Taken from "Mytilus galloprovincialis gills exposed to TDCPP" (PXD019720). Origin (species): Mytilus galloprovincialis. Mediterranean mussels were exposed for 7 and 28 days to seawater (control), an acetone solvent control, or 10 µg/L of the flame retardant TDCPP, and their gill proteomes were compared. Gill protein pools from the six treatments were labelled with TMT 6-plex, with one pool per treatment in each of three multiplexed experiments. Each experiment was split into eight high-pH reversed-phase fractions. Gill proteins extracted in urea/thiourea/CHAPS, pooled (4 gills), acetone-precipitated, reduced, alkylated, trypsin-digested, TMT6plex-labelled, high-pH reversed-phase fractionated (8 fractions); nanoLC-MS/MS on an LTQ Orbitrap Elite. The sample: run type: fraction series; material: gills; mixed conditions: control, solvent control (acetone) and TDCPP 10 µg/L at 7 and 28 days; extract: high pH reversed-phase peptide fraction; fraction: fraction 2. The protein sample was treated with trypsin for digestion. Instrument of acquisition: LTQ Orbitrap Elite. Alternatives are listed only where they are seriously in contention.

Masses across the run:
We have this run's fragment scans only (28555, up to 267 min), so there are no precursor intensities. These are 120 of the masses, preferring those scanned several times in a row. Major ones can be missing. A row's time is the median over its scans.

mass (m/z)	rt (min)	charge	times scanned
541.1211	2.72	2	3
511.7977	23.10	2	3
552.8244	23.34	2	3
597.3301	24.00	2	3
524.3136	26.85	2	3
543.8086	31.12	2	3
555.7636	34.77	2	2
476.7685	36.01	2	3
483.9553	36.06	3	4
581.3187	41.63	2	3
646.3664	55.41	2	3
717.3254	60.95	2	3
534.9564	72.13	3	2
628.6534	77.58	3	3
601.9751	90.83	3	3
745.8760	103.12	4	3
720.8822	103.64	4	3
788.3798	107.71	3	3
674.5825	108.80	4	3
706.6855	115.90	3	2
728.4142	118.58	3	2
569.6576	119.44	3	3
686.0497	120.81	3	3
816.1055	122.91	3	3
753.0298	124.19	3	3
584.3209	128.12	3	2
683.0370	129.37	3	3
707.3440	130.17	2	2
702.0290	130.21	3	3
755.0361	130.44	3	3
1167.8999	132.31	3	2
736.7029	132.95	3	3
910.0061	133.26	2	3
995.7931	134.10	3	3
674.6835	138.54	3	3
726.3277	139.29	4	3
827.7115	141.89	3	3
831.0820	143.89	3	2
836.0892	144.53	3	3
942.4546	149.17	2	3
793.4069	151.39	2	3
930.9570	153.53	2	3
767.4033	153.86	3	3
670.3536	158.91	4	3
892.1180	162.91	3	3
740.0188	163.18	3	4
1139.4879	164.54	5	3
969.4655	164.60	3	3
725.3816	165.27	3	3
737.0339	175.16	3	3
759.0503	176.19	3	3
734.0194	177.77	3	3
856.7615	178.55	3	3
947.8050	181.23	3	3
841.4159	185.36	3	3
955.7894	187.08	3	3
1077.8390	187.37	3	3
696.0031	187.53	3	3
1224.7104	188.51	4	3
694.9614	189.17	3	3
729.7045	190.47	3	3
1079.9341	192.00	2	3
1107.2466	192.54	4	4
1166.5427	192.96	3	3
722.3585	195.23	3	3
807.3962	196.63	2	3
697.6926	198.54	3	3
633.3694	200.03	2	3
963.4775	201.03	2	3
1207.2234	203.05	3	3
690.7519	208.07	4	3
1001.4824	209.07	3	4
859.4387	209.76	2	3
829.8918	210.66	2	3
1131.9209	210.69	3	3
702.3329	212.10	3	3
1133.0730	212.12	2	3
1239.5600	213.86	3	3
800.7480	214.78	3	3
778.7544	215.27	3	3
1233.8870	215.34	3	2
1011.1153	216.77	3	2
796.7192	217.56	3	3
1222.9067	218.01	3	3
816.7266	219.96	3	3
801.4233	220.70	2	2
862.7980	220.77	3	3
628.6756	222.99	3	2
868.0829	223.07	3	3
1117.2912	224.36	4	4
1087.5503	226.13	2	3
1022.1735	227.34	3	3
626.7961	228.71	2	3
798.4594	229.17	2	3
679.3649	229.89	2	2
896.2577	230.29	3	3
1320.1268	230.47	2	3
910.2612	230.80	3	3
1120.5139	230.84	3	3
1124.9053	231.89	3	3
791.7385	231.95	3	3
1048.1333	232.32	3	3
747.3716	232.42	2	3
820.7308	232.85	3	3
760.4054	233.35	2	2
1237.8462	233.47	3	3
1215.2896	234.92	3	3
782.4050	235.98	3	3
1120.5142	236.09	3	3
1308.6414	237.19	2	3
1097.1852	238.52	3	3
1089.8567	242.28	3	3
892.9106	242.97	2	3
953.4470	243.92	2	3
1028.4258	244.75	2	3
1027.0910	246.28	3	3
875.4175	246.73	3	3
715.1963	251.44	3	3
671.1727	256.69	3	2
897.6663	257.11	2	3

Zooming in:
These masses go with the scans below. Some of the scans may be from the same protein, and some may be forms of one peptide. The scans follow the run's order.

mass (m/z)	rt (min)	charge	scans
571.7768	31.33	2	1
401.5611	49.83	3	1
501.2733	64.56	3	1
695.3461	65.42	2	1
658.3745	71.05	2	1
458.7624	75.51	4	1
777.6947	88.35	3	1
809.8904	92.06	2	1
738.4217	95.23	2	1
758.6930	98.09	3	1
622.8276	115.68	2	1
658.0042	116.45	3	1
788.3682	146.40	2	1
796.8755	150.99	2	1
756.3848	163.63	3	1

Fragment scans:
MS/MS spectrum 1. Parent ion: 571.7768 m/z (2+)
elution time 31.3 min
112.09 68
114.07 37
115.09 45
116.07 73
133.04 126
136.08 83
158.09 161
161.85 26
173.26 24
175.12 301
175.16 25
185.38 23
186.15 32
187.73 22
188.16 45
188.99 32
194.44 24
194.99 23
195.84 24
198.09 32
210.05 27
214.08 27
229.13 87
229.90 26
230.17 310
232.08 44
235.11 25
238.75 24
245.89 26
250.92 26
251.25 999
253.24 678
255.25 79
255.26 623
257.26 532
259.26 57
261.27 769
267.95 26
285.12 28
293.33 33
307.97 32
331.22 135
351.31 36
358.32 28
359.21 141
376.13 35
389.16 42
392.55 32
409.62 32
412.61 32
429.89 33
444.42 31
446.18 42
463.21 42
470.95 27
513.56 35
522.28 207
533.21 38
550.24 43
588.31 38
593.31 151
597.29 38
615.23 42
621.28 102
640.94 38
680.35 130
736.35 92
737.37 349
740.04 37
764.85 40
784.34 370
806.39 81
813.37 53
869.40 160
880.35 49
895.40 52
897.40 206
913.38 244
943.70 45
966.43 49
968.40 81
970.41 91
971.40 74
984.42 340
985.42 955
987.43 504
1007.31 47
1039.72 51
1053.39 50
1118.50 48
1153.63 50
Peptide: (tmt)-EYASGC(cam)AR
Estimated confidence: 0.99
Other possibilities: none close
Identified fragments: 112.09 [immonium R-NH3], 133.04 [immonium C(cam)], 136.08 [immonium Y], 158.09 [y_1-NH3], 175.12 [y_1], 229.13 [y_2-NH3], 230.17 [tag ion], 331.22 [a_1], 359.21 [b_1], 376.13 [ASGC(cam) internal], 389.16 [y_3-NH3], 446.18 [y_4-NH3], 463.21 [y_4], 522.28 [b_2], 533.21 [y_5-NH3], 550.24 [y_5], 593.31 [b_3], 621.28 [y_6], 680.35 [b_4], 737.37 [b_5], 784.34 [y_7], 869.40 [a_6], 897.40 [b_6]

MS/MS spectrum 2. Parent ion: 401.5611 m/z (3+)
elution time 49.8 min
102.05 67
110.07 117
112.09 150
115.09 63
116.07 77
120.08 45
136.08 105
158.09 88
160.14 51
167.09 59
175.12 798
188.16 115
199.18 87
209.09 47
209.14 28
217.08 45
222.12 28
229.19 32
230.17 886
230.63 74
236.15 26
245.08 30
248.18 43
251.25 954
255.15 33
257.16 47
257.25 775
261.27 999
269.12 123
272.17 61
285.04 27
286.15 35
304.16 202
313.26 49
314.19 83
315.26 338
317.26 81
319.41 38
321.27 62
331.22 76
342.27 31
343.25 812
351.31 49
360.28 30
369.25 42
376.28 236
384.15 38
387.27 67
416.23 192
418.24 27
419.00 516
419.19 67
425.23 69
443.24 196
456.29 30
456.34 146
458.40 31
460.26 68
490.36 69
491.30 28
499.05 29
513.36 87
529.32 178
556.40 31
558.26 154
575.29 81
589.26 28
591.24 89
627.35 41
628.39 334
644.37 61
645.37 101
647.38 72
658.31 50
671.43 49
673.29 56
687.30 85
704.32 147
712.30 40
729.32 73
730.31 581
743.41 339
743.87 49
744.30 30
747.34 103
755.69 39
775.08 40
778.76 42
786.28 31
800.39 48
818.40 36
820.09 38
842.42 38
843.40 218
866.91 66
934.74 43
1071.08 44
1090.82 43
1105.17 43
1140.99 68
Peptide: (tmt)-LIGDDERR
Estimated confidence: 0.99
Other possibilities: none close
Identified fragments: 102.05 [immonium E], 112.09 [immonium R-NH3], 158.09 [y_1-NH3], 175.12 [y_1], 222.12 [y_3-NH3 2+], 230.17 [tag ion], 230.63 [y_3 2+], 314.19 [y_2-NH3], 315.26 [a_1], 331.22 [y_2], 343.25 [b_1], 443.24 [y_3-NH3], 456.34 [b_2], 460.26 [y_3], 513.36 [b_3], 558.26 [y_4-NH3], 575.29 [y_4], 628.39 [b_4], 673.29 [y_5-NH3], 729.32 [y_6-H2O], 730.31 [y_6-NH3], 743.41 [b_5], 747.34 [y_6], 843.40 [y_7-NH3]

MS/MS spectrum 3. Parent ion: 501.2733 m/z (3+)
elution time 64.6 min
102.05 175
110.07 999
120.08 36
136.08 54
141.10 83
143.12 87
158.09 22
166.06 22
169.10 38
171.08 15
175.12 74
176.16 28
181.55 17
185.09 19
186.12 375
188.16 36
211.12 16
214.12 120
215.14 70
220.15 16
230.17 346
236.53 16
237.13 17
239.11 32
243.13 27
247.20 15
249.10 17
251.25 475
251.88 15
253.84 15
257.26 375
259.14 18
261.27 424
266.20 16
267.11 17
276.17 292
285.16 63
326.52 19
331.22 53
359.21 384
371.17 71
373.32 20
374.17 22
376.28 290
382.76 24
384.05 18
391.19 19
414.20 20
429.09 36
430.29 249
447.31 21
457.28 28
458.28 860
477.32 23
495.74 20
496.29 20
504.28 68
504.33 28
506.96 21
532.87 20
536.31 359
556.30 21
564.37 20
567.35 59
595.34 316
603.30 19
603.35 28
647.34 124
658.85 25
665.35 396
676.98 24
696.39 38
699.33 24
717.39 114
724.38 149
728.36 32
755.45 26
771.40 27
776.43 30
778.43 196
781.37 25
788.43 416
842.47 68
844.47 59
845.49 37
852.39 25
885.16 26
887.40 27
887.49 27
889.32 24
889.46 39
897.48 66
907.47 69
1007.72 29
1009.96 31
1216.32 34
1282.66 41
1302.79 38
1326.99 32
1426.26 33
Peptide: (tmt)-EVHELEC(cam)K(tmt)
Estimated confidence: 0.99
Other possibilities: none close
Identified fragments: 102.05 [immonium E], 110.07 [immonium H], 215.14 [EL-CO internal], 230.17 [tag ion], 237.13 [VH internal], 239.11 [HE-CO internal], 243.13 [EL internal], 249.10 [HE-H2O internal], 267.11 [HE internal], 331.22 [a_1], 359.21 [b_1], 376.28 [y_1], 430.29 [a_2], 458.28 [b_2], 536.31 [y_2], 567.35 [a_3], 595.34 [b_3], 647.34 [y_3-H2O], 665.35 [y_3], 696.39 [a_4], 724.38 [b_4], 778.43 [y_4], 889.46 [y_5-H2O], 907.47 [y_5]

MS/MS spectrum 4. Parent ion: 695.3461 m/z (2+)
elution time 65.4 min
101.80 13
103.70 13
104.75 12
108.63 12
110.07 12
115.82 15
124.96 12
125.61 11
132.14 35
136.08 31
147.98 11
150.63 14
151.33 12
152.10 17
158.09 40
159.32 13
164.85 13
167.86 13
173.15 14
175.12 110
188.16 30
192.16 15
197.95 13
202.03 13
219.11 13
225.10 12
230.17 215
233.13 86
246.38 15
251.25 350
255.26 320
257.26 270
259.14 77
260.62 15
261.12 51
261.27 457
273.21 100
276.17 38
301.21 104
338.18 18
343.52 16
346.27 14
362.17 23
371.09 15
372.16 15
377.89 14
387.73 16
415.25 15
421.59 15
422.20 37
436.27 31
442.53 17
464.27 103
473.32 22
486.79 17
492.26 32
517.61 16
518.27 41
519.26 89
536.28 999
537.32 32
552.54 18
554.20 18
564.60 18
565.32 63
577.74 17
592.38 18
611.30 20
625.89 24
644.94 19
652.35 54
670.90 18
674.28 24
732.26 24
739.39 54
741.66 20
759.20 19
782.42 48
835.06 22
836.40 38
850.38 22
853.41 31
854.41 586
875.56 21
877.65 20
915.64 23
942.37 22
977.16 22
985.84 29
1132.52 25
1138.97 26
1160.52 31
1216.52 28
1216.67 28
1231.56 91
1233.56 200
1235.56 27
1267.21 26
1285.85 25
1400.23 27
Peptide: (tmt)-AYTSSDPYTR
Estimated confidence: 0.99
Other possibilities: none close
Identified fragments: 136.08 [immonium Y], 158.09 [y_1-NH3], 175.12 [y_1], 230.17 [tag ion], 233.13 [PY-CO internal], 259.14 [y_2-NH3], 261.12 [PY internal], 273.21 [a_1], 276.17 [y_2], 301.21 [b_1], 362.17 [PYT internal], 422.20 [y_3-NH3], 436.27 [a_2], 464.27 [b_2], 518.27 [y_4-H2O], 519.26 [y_4-NH3], 536.28 [y_4], 537.32 [a_3], 565.32 [b_3], 652.35 [b_4], 739.39 [b_5], 836.40 [b_6-H2O], 854.41 [b_6]

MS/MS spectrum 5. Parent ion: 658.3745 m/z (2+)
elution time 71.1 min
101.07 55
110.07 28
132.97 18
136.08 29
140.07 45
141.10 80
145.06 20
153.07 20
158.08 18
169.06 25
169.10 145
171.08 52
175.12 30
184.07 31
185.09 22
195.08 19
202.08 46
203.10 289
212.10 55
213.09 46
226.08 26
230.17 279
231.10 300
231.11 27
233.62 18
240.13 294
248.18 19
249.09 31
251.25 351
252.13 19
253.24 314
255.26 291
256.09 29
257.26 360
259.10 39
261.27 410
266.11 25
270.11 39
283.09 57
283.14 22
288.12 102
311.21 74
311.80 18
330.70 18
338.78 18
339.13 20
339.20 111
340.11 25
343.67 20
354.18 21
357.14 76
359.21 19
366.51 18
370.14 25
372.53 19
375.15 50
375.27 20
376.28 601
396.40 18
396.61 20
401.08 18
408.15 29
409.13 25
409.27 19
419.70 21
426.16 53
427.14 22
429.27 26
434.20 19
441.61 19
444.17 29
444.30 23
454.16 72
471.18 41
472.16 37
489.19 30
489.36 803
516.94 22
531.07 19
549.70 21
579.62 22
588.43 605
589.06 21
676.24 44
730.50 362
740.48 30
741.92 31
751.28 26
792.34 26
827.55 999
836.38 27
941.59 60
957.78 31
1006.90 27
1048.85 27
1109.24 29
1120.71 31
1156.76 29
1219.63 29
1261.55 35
Peptide: TEGSNPAAVIK(tmt)
Estimated confidence: 0.99
Other possibilities: none close
Identified fragments: 141.10 [PA-CO internal], 145.06 [GS internal], 169.10 [PA internal], 184.07 [SN-H2O internal], 202.08 [SN internal], 203.10 [a_2], 212.10 [NP internal], 213.09 [b_2-H2O], 230.17 [tag ion], 231.10 [b_2], 240.13 [PAA internal], 259.10 [GSN internal], 270.11 [b_3-H2O], 283.14 [NPA internal], 288.12 [b_3], 339.20 [PAAV internal], 354.18 [NPAA internal], 357.14 [b_4-H2O], 375.15 [b_4], 376.28 [y_1], 471.18 [b_5-H2O], 472.16 [b_5-NH3], 489.19 [b_5], 489.36 [y_2], 588.43 [y_3], 730.50 [y_5], 827.55 [y_6], 941.59 [y_7]

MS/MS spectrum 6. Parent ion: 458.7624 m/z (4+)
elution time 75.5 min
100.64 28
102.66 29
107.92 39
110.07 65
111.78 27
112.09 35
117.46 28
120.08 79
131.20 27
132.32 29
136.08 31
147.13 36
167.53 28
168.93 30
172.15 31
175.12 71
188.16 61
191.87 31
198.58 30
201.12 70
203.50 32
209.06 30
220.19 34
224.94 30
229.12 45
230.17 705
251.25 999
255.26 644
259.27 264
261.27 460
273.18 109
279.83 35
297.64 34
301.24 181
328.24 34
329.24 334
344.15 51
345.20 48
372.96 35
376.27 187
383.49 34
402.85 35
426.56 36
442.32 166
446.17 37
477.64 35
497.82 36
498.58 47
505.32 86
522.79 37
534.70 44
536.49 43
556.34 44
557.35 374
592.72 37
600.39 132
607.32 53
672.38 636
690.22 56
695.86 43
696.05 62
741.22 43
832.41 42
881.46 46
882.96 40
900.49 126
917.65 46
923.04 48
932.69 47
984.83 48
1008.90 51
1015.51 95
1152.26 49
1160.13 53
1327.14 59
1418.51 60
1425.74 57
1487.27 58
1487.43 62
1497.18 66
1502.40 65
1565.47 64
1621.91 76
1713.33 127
Peptide: (tmt)-VIDDIDDRREK(tmt)
Estimated confidence: 0.98
Other possibilities: none close
Identified fragments: 112.09 [immonium R-NH3], 230.17 [tag ion], 273.18 [y_4 3+], 301.24 [a_1], 329.24 [b_1], 344.15 [IDD internal], 376.27 [y_1], 442.32 [b_2], 505.32 [y_2], 557.35 [b_3], 672.38 [b_4], 695.86 [y_9 2+], 900.49 [b_6], 1015.51 [b_7]

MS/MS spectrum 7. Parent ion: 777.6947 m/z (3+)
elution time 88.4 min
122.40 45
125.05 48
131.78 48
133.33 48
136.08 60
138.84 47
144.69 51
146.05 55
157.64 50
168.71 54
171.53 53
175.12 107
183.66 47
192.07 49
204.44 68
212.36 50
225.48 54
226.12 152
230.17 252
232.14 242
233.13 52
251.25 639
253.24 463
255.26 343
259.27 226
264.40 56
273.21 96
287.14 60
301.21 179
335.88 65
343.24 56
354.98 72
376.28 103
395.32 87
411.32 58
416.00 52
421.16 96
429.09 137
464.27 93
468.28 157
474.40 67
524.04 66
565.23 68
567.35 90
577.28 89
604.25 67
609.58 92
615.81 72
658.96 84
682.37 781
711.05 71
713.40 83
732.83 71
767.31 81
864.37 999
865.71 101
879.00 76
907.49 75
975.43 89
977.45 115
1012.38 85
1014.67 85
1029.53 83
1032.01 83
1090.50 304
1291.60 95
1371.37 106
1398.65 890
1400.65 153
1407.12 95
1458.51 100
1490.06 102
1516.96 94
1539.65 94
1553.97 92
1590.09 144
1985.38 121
Peptide: (tmt)-THVDPQTGC(cam)EIPYC(cam)PN(deam)GR
Estimated confidence: 0.95
Other possibilities: none close
Identified fragments: 136.08 [immonium Y], 175.12 [y_1], 230.17 [tag ion], 232.14 [y_2], 287.14 [QTG internal], 421.16 [PYC(cam) internal], 468.28 [b_2], 567.35 [b_3], 604.25 [y_5], 682.37 [b_4], 767.31 [y_6], 864.37 [y_7], 907.49 [b_6], 977.45 [y_8]

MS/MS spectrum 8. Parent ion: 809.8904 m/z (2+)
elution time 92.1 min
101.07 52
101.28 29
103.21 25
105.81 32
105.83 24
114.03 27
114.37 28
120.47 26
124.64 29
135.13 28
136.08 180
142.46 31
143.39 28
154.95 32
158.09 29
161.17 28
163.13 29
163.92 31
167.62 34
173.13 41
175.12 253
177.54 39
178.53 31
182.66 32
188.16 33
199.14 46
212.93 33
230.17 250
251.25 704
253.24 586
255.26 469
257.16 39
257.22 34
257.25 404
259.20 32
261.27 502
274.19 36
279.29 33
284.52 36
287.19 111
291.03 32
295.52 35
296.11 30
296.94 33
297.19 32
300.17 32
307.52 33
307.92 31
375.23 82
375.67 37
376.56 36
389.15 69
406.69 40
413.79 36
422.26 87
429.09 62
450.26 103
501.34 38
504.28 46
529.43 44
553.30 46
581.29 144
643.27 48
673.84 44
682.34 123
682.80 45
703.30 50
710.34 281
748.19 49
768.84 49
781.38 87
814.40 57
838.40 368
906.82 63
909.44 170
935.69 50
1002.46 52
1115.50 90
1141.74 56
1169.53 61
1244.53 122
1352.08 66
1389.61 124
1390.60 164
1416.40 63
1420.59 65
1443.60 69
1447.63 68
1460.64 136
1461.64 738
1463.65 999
Peptide: (tmt)-GYMEQYNETVR
Estimated confidence: 0.99
Other possibilities: none close
Identified fragments: 101.07 [immonium Q], 136.08 [immonium Y], 158.09 [y_1-NH3], 175.12 [y_1], 230.17 [tag ion], 257.16 [y_2-NH3], 259.20 [a_1], 274.19 [y_2], 287.19 [b_1], 375.23 [y_3], 389.15 [MEQ internal], 422.26 [a_2], 450.26 [b_2], 504.28 [y_4], 553.30 [a_3], 581.29 [b_3], 682.34 [a_4], 710.34 [b_4], 781.38 [y_6], 838.40 [b_5], 909.44 [y_7], 1115.50 [b_7], 1169.53 [y_9], 1244.53 [b_8]

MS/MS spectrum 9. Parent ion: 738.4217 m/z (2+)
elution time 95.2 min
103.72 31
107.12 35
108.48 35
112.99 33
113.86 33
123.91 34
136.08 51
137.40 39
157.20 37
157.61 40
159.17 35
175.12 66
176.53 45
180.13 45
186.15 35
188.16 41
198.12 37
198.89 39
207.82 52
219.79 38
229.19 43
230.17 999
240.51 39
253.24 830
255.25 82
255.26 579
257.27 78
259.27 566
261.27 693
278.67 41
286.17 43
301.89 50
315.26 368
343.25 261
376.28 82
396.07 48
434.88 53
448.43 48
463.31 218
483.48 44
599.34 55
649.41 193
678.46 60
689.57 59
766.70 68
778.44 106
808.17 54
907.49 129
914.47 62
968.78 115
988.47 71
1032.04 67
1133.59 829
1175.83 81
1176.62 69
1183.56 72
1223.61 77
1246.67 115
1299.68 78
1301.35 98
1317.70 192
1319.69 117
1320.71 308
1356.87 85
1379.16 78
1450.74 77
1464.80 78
Peptide: (tmt)-LPEEESVSK(tmt)
Estimated confidence: 0.90
Other possibilities: none close
Identified fragments: 230.17 [tag ion], 315.26 [a_1], 343.25 [b_1], 376.28 [y_1], 463.31 [y_2], 649.41 [y_4], 778.44 [y_5], 907.49 [y_6], 914.47 [b_6], 1133.59 [y_8]

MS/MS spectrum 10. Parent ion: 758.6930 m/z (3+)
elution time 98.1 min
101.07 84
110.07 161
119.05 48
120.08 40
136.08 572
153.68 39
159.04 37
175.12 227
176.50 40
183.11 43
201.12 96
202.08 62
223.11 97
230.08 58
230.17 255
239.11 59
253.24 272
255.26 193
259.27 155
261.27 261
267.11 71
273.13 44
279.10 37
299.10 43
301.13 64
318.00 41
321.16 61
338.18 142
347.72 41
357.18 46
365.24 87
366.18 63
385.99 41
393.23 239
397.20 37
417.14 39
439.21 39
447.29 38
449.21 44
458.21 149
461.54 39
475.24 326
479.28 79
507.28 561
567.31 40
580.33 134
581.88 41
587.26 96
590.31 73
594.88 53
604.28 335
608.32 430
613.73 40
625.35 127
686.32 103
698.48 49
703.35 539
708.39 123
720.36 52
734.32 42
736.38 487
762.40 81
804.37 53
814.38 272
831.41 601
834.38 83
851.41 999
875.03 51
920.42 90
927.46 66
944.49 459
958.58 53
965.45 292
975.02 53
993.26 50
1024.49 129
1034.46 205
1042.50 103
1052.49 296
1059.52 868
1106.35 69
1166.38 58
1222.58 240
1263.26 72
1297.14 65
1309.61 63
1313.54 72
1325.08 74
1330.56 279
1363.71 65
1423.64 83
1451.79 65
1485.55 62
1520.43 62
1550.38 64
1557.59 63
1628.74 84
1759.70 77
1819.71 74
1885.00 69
Peptide: (tmt)-YNTQDNSYDLQVEHYR
Estimated confidence: 0.99
Other possibilities: none close
Identified fragments: 101.07 [immonium Q], 110.07 [immonium H], 136.08 [immonium Y], 175.12 [y_1], 202.08 [NS internal], 230.08 [DN internal], 230.17 [tag ion], 239.11 [EH-CO internal], 267.11 [EH internal], 273.13 [HY-CO internal], 279.10 [YD internal], 301.13 [HY internal], 321.16 [y_2-NH3], 338.18 [y_2], 357.18 [DLQ internal], 365.24 [a_1], 366.18 [VEH internal], 393.23 [b_1], 458.21 [y_3-NH3], 475.24 [y_3], 479.28 [a_2], 507.28 [b_2], 580.33 [a_3], 587.26 [y_4-NH3], 590.31 [b_3-H2O], 604.28 [y_4], 608.32 [b_3], 686.32 [y_5-NH3], 703.35 [y_5], 708.39 [a_4], 736.38 [b_4], 814.38 [y_6-NH3], 831.41 [y_6], 834.38 [b_5-NH3], 851.41 [b_5], 927.46 [y_7-NH3], 944.49 [y_7], 965.45 [b_6], 1024.49 [a_7], 1042.50 [y_8-NH3], 1052.49 [b_7], 1059.52 [y_8], 1222.58 [y_9], 1309.61 [y_10], 1313.54 [b_9-NH3], 1330.56 [b_9]

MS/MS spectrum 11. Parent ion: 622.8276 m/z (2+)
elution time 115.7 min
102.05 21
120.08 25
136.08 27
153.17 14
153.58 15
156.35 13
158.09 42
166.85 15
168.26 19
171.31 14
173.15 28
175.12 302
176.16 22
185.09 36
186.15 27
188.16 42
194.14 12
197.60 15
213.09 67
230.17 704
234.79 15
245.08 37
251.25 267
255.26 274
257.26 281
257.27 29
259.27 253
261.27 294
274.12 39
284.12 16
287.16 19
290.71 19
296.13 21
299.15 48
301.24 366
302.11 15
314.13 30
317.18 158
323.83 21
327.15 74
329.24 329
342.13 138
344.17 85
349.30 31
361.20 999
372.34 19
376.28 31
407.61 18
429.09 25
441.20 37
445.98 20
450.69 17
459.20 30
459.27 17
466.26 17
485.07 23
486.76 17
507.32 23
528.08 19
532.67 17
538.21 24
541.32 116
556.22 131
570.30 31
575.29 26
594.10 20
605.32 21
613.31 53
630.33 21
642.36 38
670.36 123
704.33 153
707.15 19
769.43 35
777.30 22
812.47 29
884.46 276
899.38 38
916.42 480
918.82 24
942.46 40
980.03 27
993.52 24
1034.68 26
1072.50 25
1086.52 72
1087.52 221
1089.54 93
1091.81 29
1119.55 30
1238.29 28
Peptide: (tmt)-VPDEVDWR
Estimated confidence: 0.80
Other possibilities: something unlisted (0.20)
Identified fragments: 102.05 [immonium E], 158.09 [y_1-NH3], 175.12 [y_1], 185.09 [PD-CO internal], 213.09 [PD internal], 230.17 [tag ion], 245.08 [DE internal], 274.12 [DW-CO internal], 301.24 [a_1], 302.11 [DW internal], 329.24 [b_1], 342.13 [PDE internal], 344.17 [y_2-NH3], 361.20 [y_2], 441.20 [PDEV internal], 459.20 [y_3-NH3], 541.32 [b_3], 556.22 [PDEVD internal], 575.29 [y_4], 642.36 [a_4], 670.36 [b_4], 704.33 [y_5], 769.43 [b_5], 884.46 [b_6], 899.38 [y_7-NH3], 916.42 [y_7]

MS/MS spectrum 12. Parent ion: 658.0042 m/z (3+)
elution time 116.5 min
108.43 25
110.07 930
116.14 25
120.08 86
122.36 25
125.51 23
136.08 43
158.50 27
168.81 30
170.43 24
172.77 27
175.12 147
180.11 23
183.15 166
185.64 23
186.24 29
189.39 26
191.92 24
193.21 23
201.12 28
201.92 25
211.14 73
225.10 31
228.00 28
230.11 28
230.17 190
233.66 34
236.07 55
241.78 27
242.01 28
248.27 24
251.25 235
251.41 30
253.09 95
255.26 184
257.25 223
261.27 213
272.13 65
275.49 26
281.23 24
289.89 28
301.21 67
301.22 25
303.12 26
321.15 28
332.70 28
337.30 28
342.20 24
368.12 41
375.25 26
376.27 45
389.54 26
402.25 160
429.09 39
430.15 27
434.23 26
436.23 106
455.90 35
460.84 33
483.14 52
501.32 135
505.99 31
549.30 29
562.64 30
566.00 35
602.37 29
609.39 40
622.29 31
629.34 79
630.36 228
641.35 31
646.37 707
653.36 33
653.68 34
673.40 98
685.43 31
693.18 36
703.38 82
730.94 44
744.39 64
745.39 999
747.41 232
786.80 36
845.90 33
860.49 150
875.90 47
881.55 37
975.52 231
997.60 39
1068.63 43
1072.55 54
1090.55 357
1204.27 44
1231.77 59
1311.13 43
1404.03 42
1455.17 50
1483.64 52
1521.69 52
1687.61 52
Peptide: (tmt)-ATVEDHDDLTPIFNR
Estimated confidence: 0.99
Other possibilities: none close
Identified fragments: 110.07 [immonium H], 120.08 [immonium F], 175.12 [y_1], 183.15 [PI-CO internal], 201.12 [TV internal], 211.14 [PI internal], 225.10 [DH-CO internal], 230.17 [tag ion], 253.09 [DH internal], 272.13 [y_2-NH3], 301.21 [b_1], 368.12 [DHD internal], 402.25 [b_2], 436.23 [y_3], 483.14 [DHDD internal], 501.32 [b_3], 602.37 [a_4], 629.34 [y_5-NH3], 630.36 [b_4], 646.37 [y_5], 745.39 [b_5], 747.41 [y_6], 860.49 [y_7], 975.52 [y_8], 1072.55 [y_9-H2O], 1090.55 [y_9]

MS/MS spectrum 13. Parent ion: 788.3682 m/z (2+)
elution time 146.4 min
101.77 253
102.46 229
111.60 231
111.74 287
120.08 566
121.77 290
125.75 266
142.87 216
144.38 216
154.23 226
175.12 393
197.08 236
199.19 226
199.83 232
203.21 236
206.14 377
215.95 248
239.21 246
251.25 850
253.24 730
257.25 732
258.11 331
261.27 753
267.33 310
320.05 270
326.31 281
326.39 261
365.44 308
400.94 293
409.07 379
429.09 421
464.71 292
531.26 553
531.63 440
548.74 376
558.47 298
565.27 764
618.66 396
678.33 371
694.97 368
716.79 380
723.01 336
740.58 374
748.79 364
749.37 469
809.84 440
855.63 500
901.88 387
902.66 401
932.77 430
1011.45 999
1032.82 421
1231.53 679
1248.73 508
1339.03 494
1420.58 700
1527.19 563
Peptide: (tmt)-DGEFAFDFNER
Estimated confidence: 0.99
Other possibilities: none close
Identified fragments: 120.08 [immonium F], 175.12 [y_1], 531.26 [b_3], 565.27 [y_4], 678.33 [b_4], 749.37 [b_5], 1231.53 [y_10]

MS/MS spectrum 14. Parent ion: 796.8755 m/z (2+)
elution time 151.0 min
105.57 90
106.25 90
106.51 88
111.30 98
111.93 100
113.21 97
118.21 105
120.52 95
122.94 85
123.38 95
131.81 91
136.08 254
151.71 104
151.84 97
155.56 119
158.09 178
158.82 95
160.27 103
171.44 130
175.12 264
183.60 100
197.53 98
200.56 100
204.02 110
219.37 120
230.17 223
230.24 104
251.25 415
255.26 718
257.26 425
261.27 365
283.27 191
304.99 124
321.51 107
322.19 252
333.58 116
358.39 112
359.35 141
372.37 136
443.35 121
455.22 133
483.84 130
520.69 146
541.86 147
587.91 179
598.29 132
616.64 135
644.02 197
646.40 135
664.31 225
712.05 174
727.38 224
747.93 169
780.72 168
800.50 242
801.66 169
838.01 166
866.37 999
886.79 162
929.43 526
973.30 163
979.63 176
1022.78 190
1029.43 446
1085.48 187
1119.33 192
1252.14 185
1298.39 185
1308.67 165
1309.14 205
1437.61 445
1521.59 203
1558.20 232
Peptide: (tmt)-GDFDSDYLEFR
Estimated confidence: 0.75
Other possibilities: something unlisted (0.25)
Identified fragments: 136.08 [immonium Y], 158.09 [y_1-NH3], 175.12 [y_1], 230.17 [tag ion], 322.19 [y_2], 664.31 [b_4], 727.38 [y_5], 866.37 [b_6], 929.43 [y_7], 1029.43 [b_7]

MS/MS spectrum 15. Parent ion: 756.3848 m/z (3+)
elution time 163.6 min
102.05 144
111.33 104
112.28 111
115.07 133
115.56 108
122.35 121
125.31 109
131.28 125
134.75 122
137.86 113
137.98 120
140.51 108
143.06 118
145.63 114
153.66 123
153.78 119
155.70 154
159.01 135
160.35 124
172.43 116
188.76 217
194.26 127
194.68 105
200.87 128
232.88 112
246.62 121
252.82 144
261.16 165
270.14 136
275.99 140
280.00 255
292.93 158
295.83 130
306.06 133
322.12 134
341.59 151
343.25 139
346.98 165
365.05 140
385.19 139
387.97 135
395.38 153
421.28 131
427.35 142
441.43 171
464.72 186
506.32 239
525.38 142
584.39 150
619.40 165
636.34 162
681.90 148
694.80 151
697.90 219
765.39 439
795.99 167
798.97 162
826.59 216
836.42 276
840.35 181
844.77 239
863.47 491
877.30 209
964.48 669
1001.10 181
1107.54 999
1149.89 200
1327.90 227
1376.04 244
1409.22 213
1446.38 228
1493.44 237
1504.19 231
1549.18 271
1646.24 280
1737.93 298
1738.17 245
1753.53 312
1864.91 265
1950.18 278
Peptide: (tmt)-LYLEDEDPVQAEAYINR
Estimated confidence: 0.99
Other possibilities: none close
Identified fragments: 102.05 [immonium E], 343.25 [b_1], 506.32 [b_2], 619.40 [b_3], 636.34 [y_5], 765.39 [y_6], 836.42 [y_7], 863.47 [b_5], 964.48 [y_8], 1107.54 [b_7]

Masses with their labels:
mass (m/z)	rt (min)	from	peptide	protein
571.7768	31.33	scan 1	(tmt)-EYASGC(cam)AR	Cilia- and flagella-associated protein 61 N-terminal domain-containing protein (A0A8B6H434)
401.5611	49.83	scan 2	(tmt)-LIGDDERR	Dynein heavy chain 1, cytosolic (A0A8B6BRE7)
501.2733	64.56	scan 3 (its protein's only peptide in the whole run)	(tmt)-EVHELEC(cam)K(tmt)	Nucleosome assembly protein 1-like 1 (A0A8B6DP34) (rests on one peptide)
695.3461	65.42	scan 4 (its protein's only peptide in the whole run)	(tmt)-AYTSSDPYTR	Intraflagellar transport protein 81 (A0A8B6FSL9) (rests on one peptide)
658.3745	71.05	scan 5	TEGSNPAAVIK(tmt)	CD80-like immunoglobulin C2-set domain-containing protein (A0A8B6GVE1)
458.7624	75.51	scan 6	(tmt)-VIDDIDDRREK(tmt)	B box-type domain-containing protein (A0A8B6GPE8)
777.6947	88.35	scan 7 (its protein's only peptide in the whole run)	(tmt)-THVDPQTGC(cam)EIPYC(cam)PN(deam)GR	Cytochrome b5 heme-binding domain-containing protein (A0A8B6BJL7) (rests on one peptide)
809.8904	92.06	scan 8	(tmt)-GYMEQYNETVR	Dynein heavy chain, axonemal (A0A8B6FT09)
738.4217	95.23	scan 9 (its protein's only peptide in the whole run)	(tmt)-LPEEESVSK(tmt)	SHC-transforming protein 1 (A0A8B6H488) (rests on one peptide)
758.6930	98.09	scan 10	(tmt)-YNTQDNSYDLQVEHYR	Uncharacterized protein (A0A8B6CJU8)
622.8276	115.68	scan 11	(tmt)-VPDEVDWR (uncertain)	a variant or close relative of Cathepsin L (A0A8B6E8W0), if the peptide is right
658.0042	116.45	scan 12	(tmt)-ATVEDHDDLTPIFNR	Cilia- and flagella-associated protein 61 N-terminal domain-containing protein (A0A8B6H434)
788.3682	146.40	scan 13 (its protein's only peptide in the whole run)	(tmt)-DGEFAFDFNER	Protein disulfide isomerase family A, member 5 (A0A8B6H751) (rests on one peptide)
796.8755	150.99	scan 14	(tmt)-GDFDSDYLEFR (uncertain)	Dynein heavy chain, axonemal (A0A8B6FT09), if the peptide is right
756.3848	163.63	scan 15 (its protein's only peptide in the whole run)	(tmt)-LYLEDEDPVQAEAYINR	COP9 signalosome complex subunit 4 (A0A8B6CLS4) (rests on one peptide)

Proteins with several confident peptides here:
- Scans 1 and 12: 2 peptides of Cilia- and flagella-associated protein 61 N-terminal domain-containing protein (MGAL_10B091724, A0A8B6H434). These scans cover residues 113-120 and 187-201 of its 499 residues.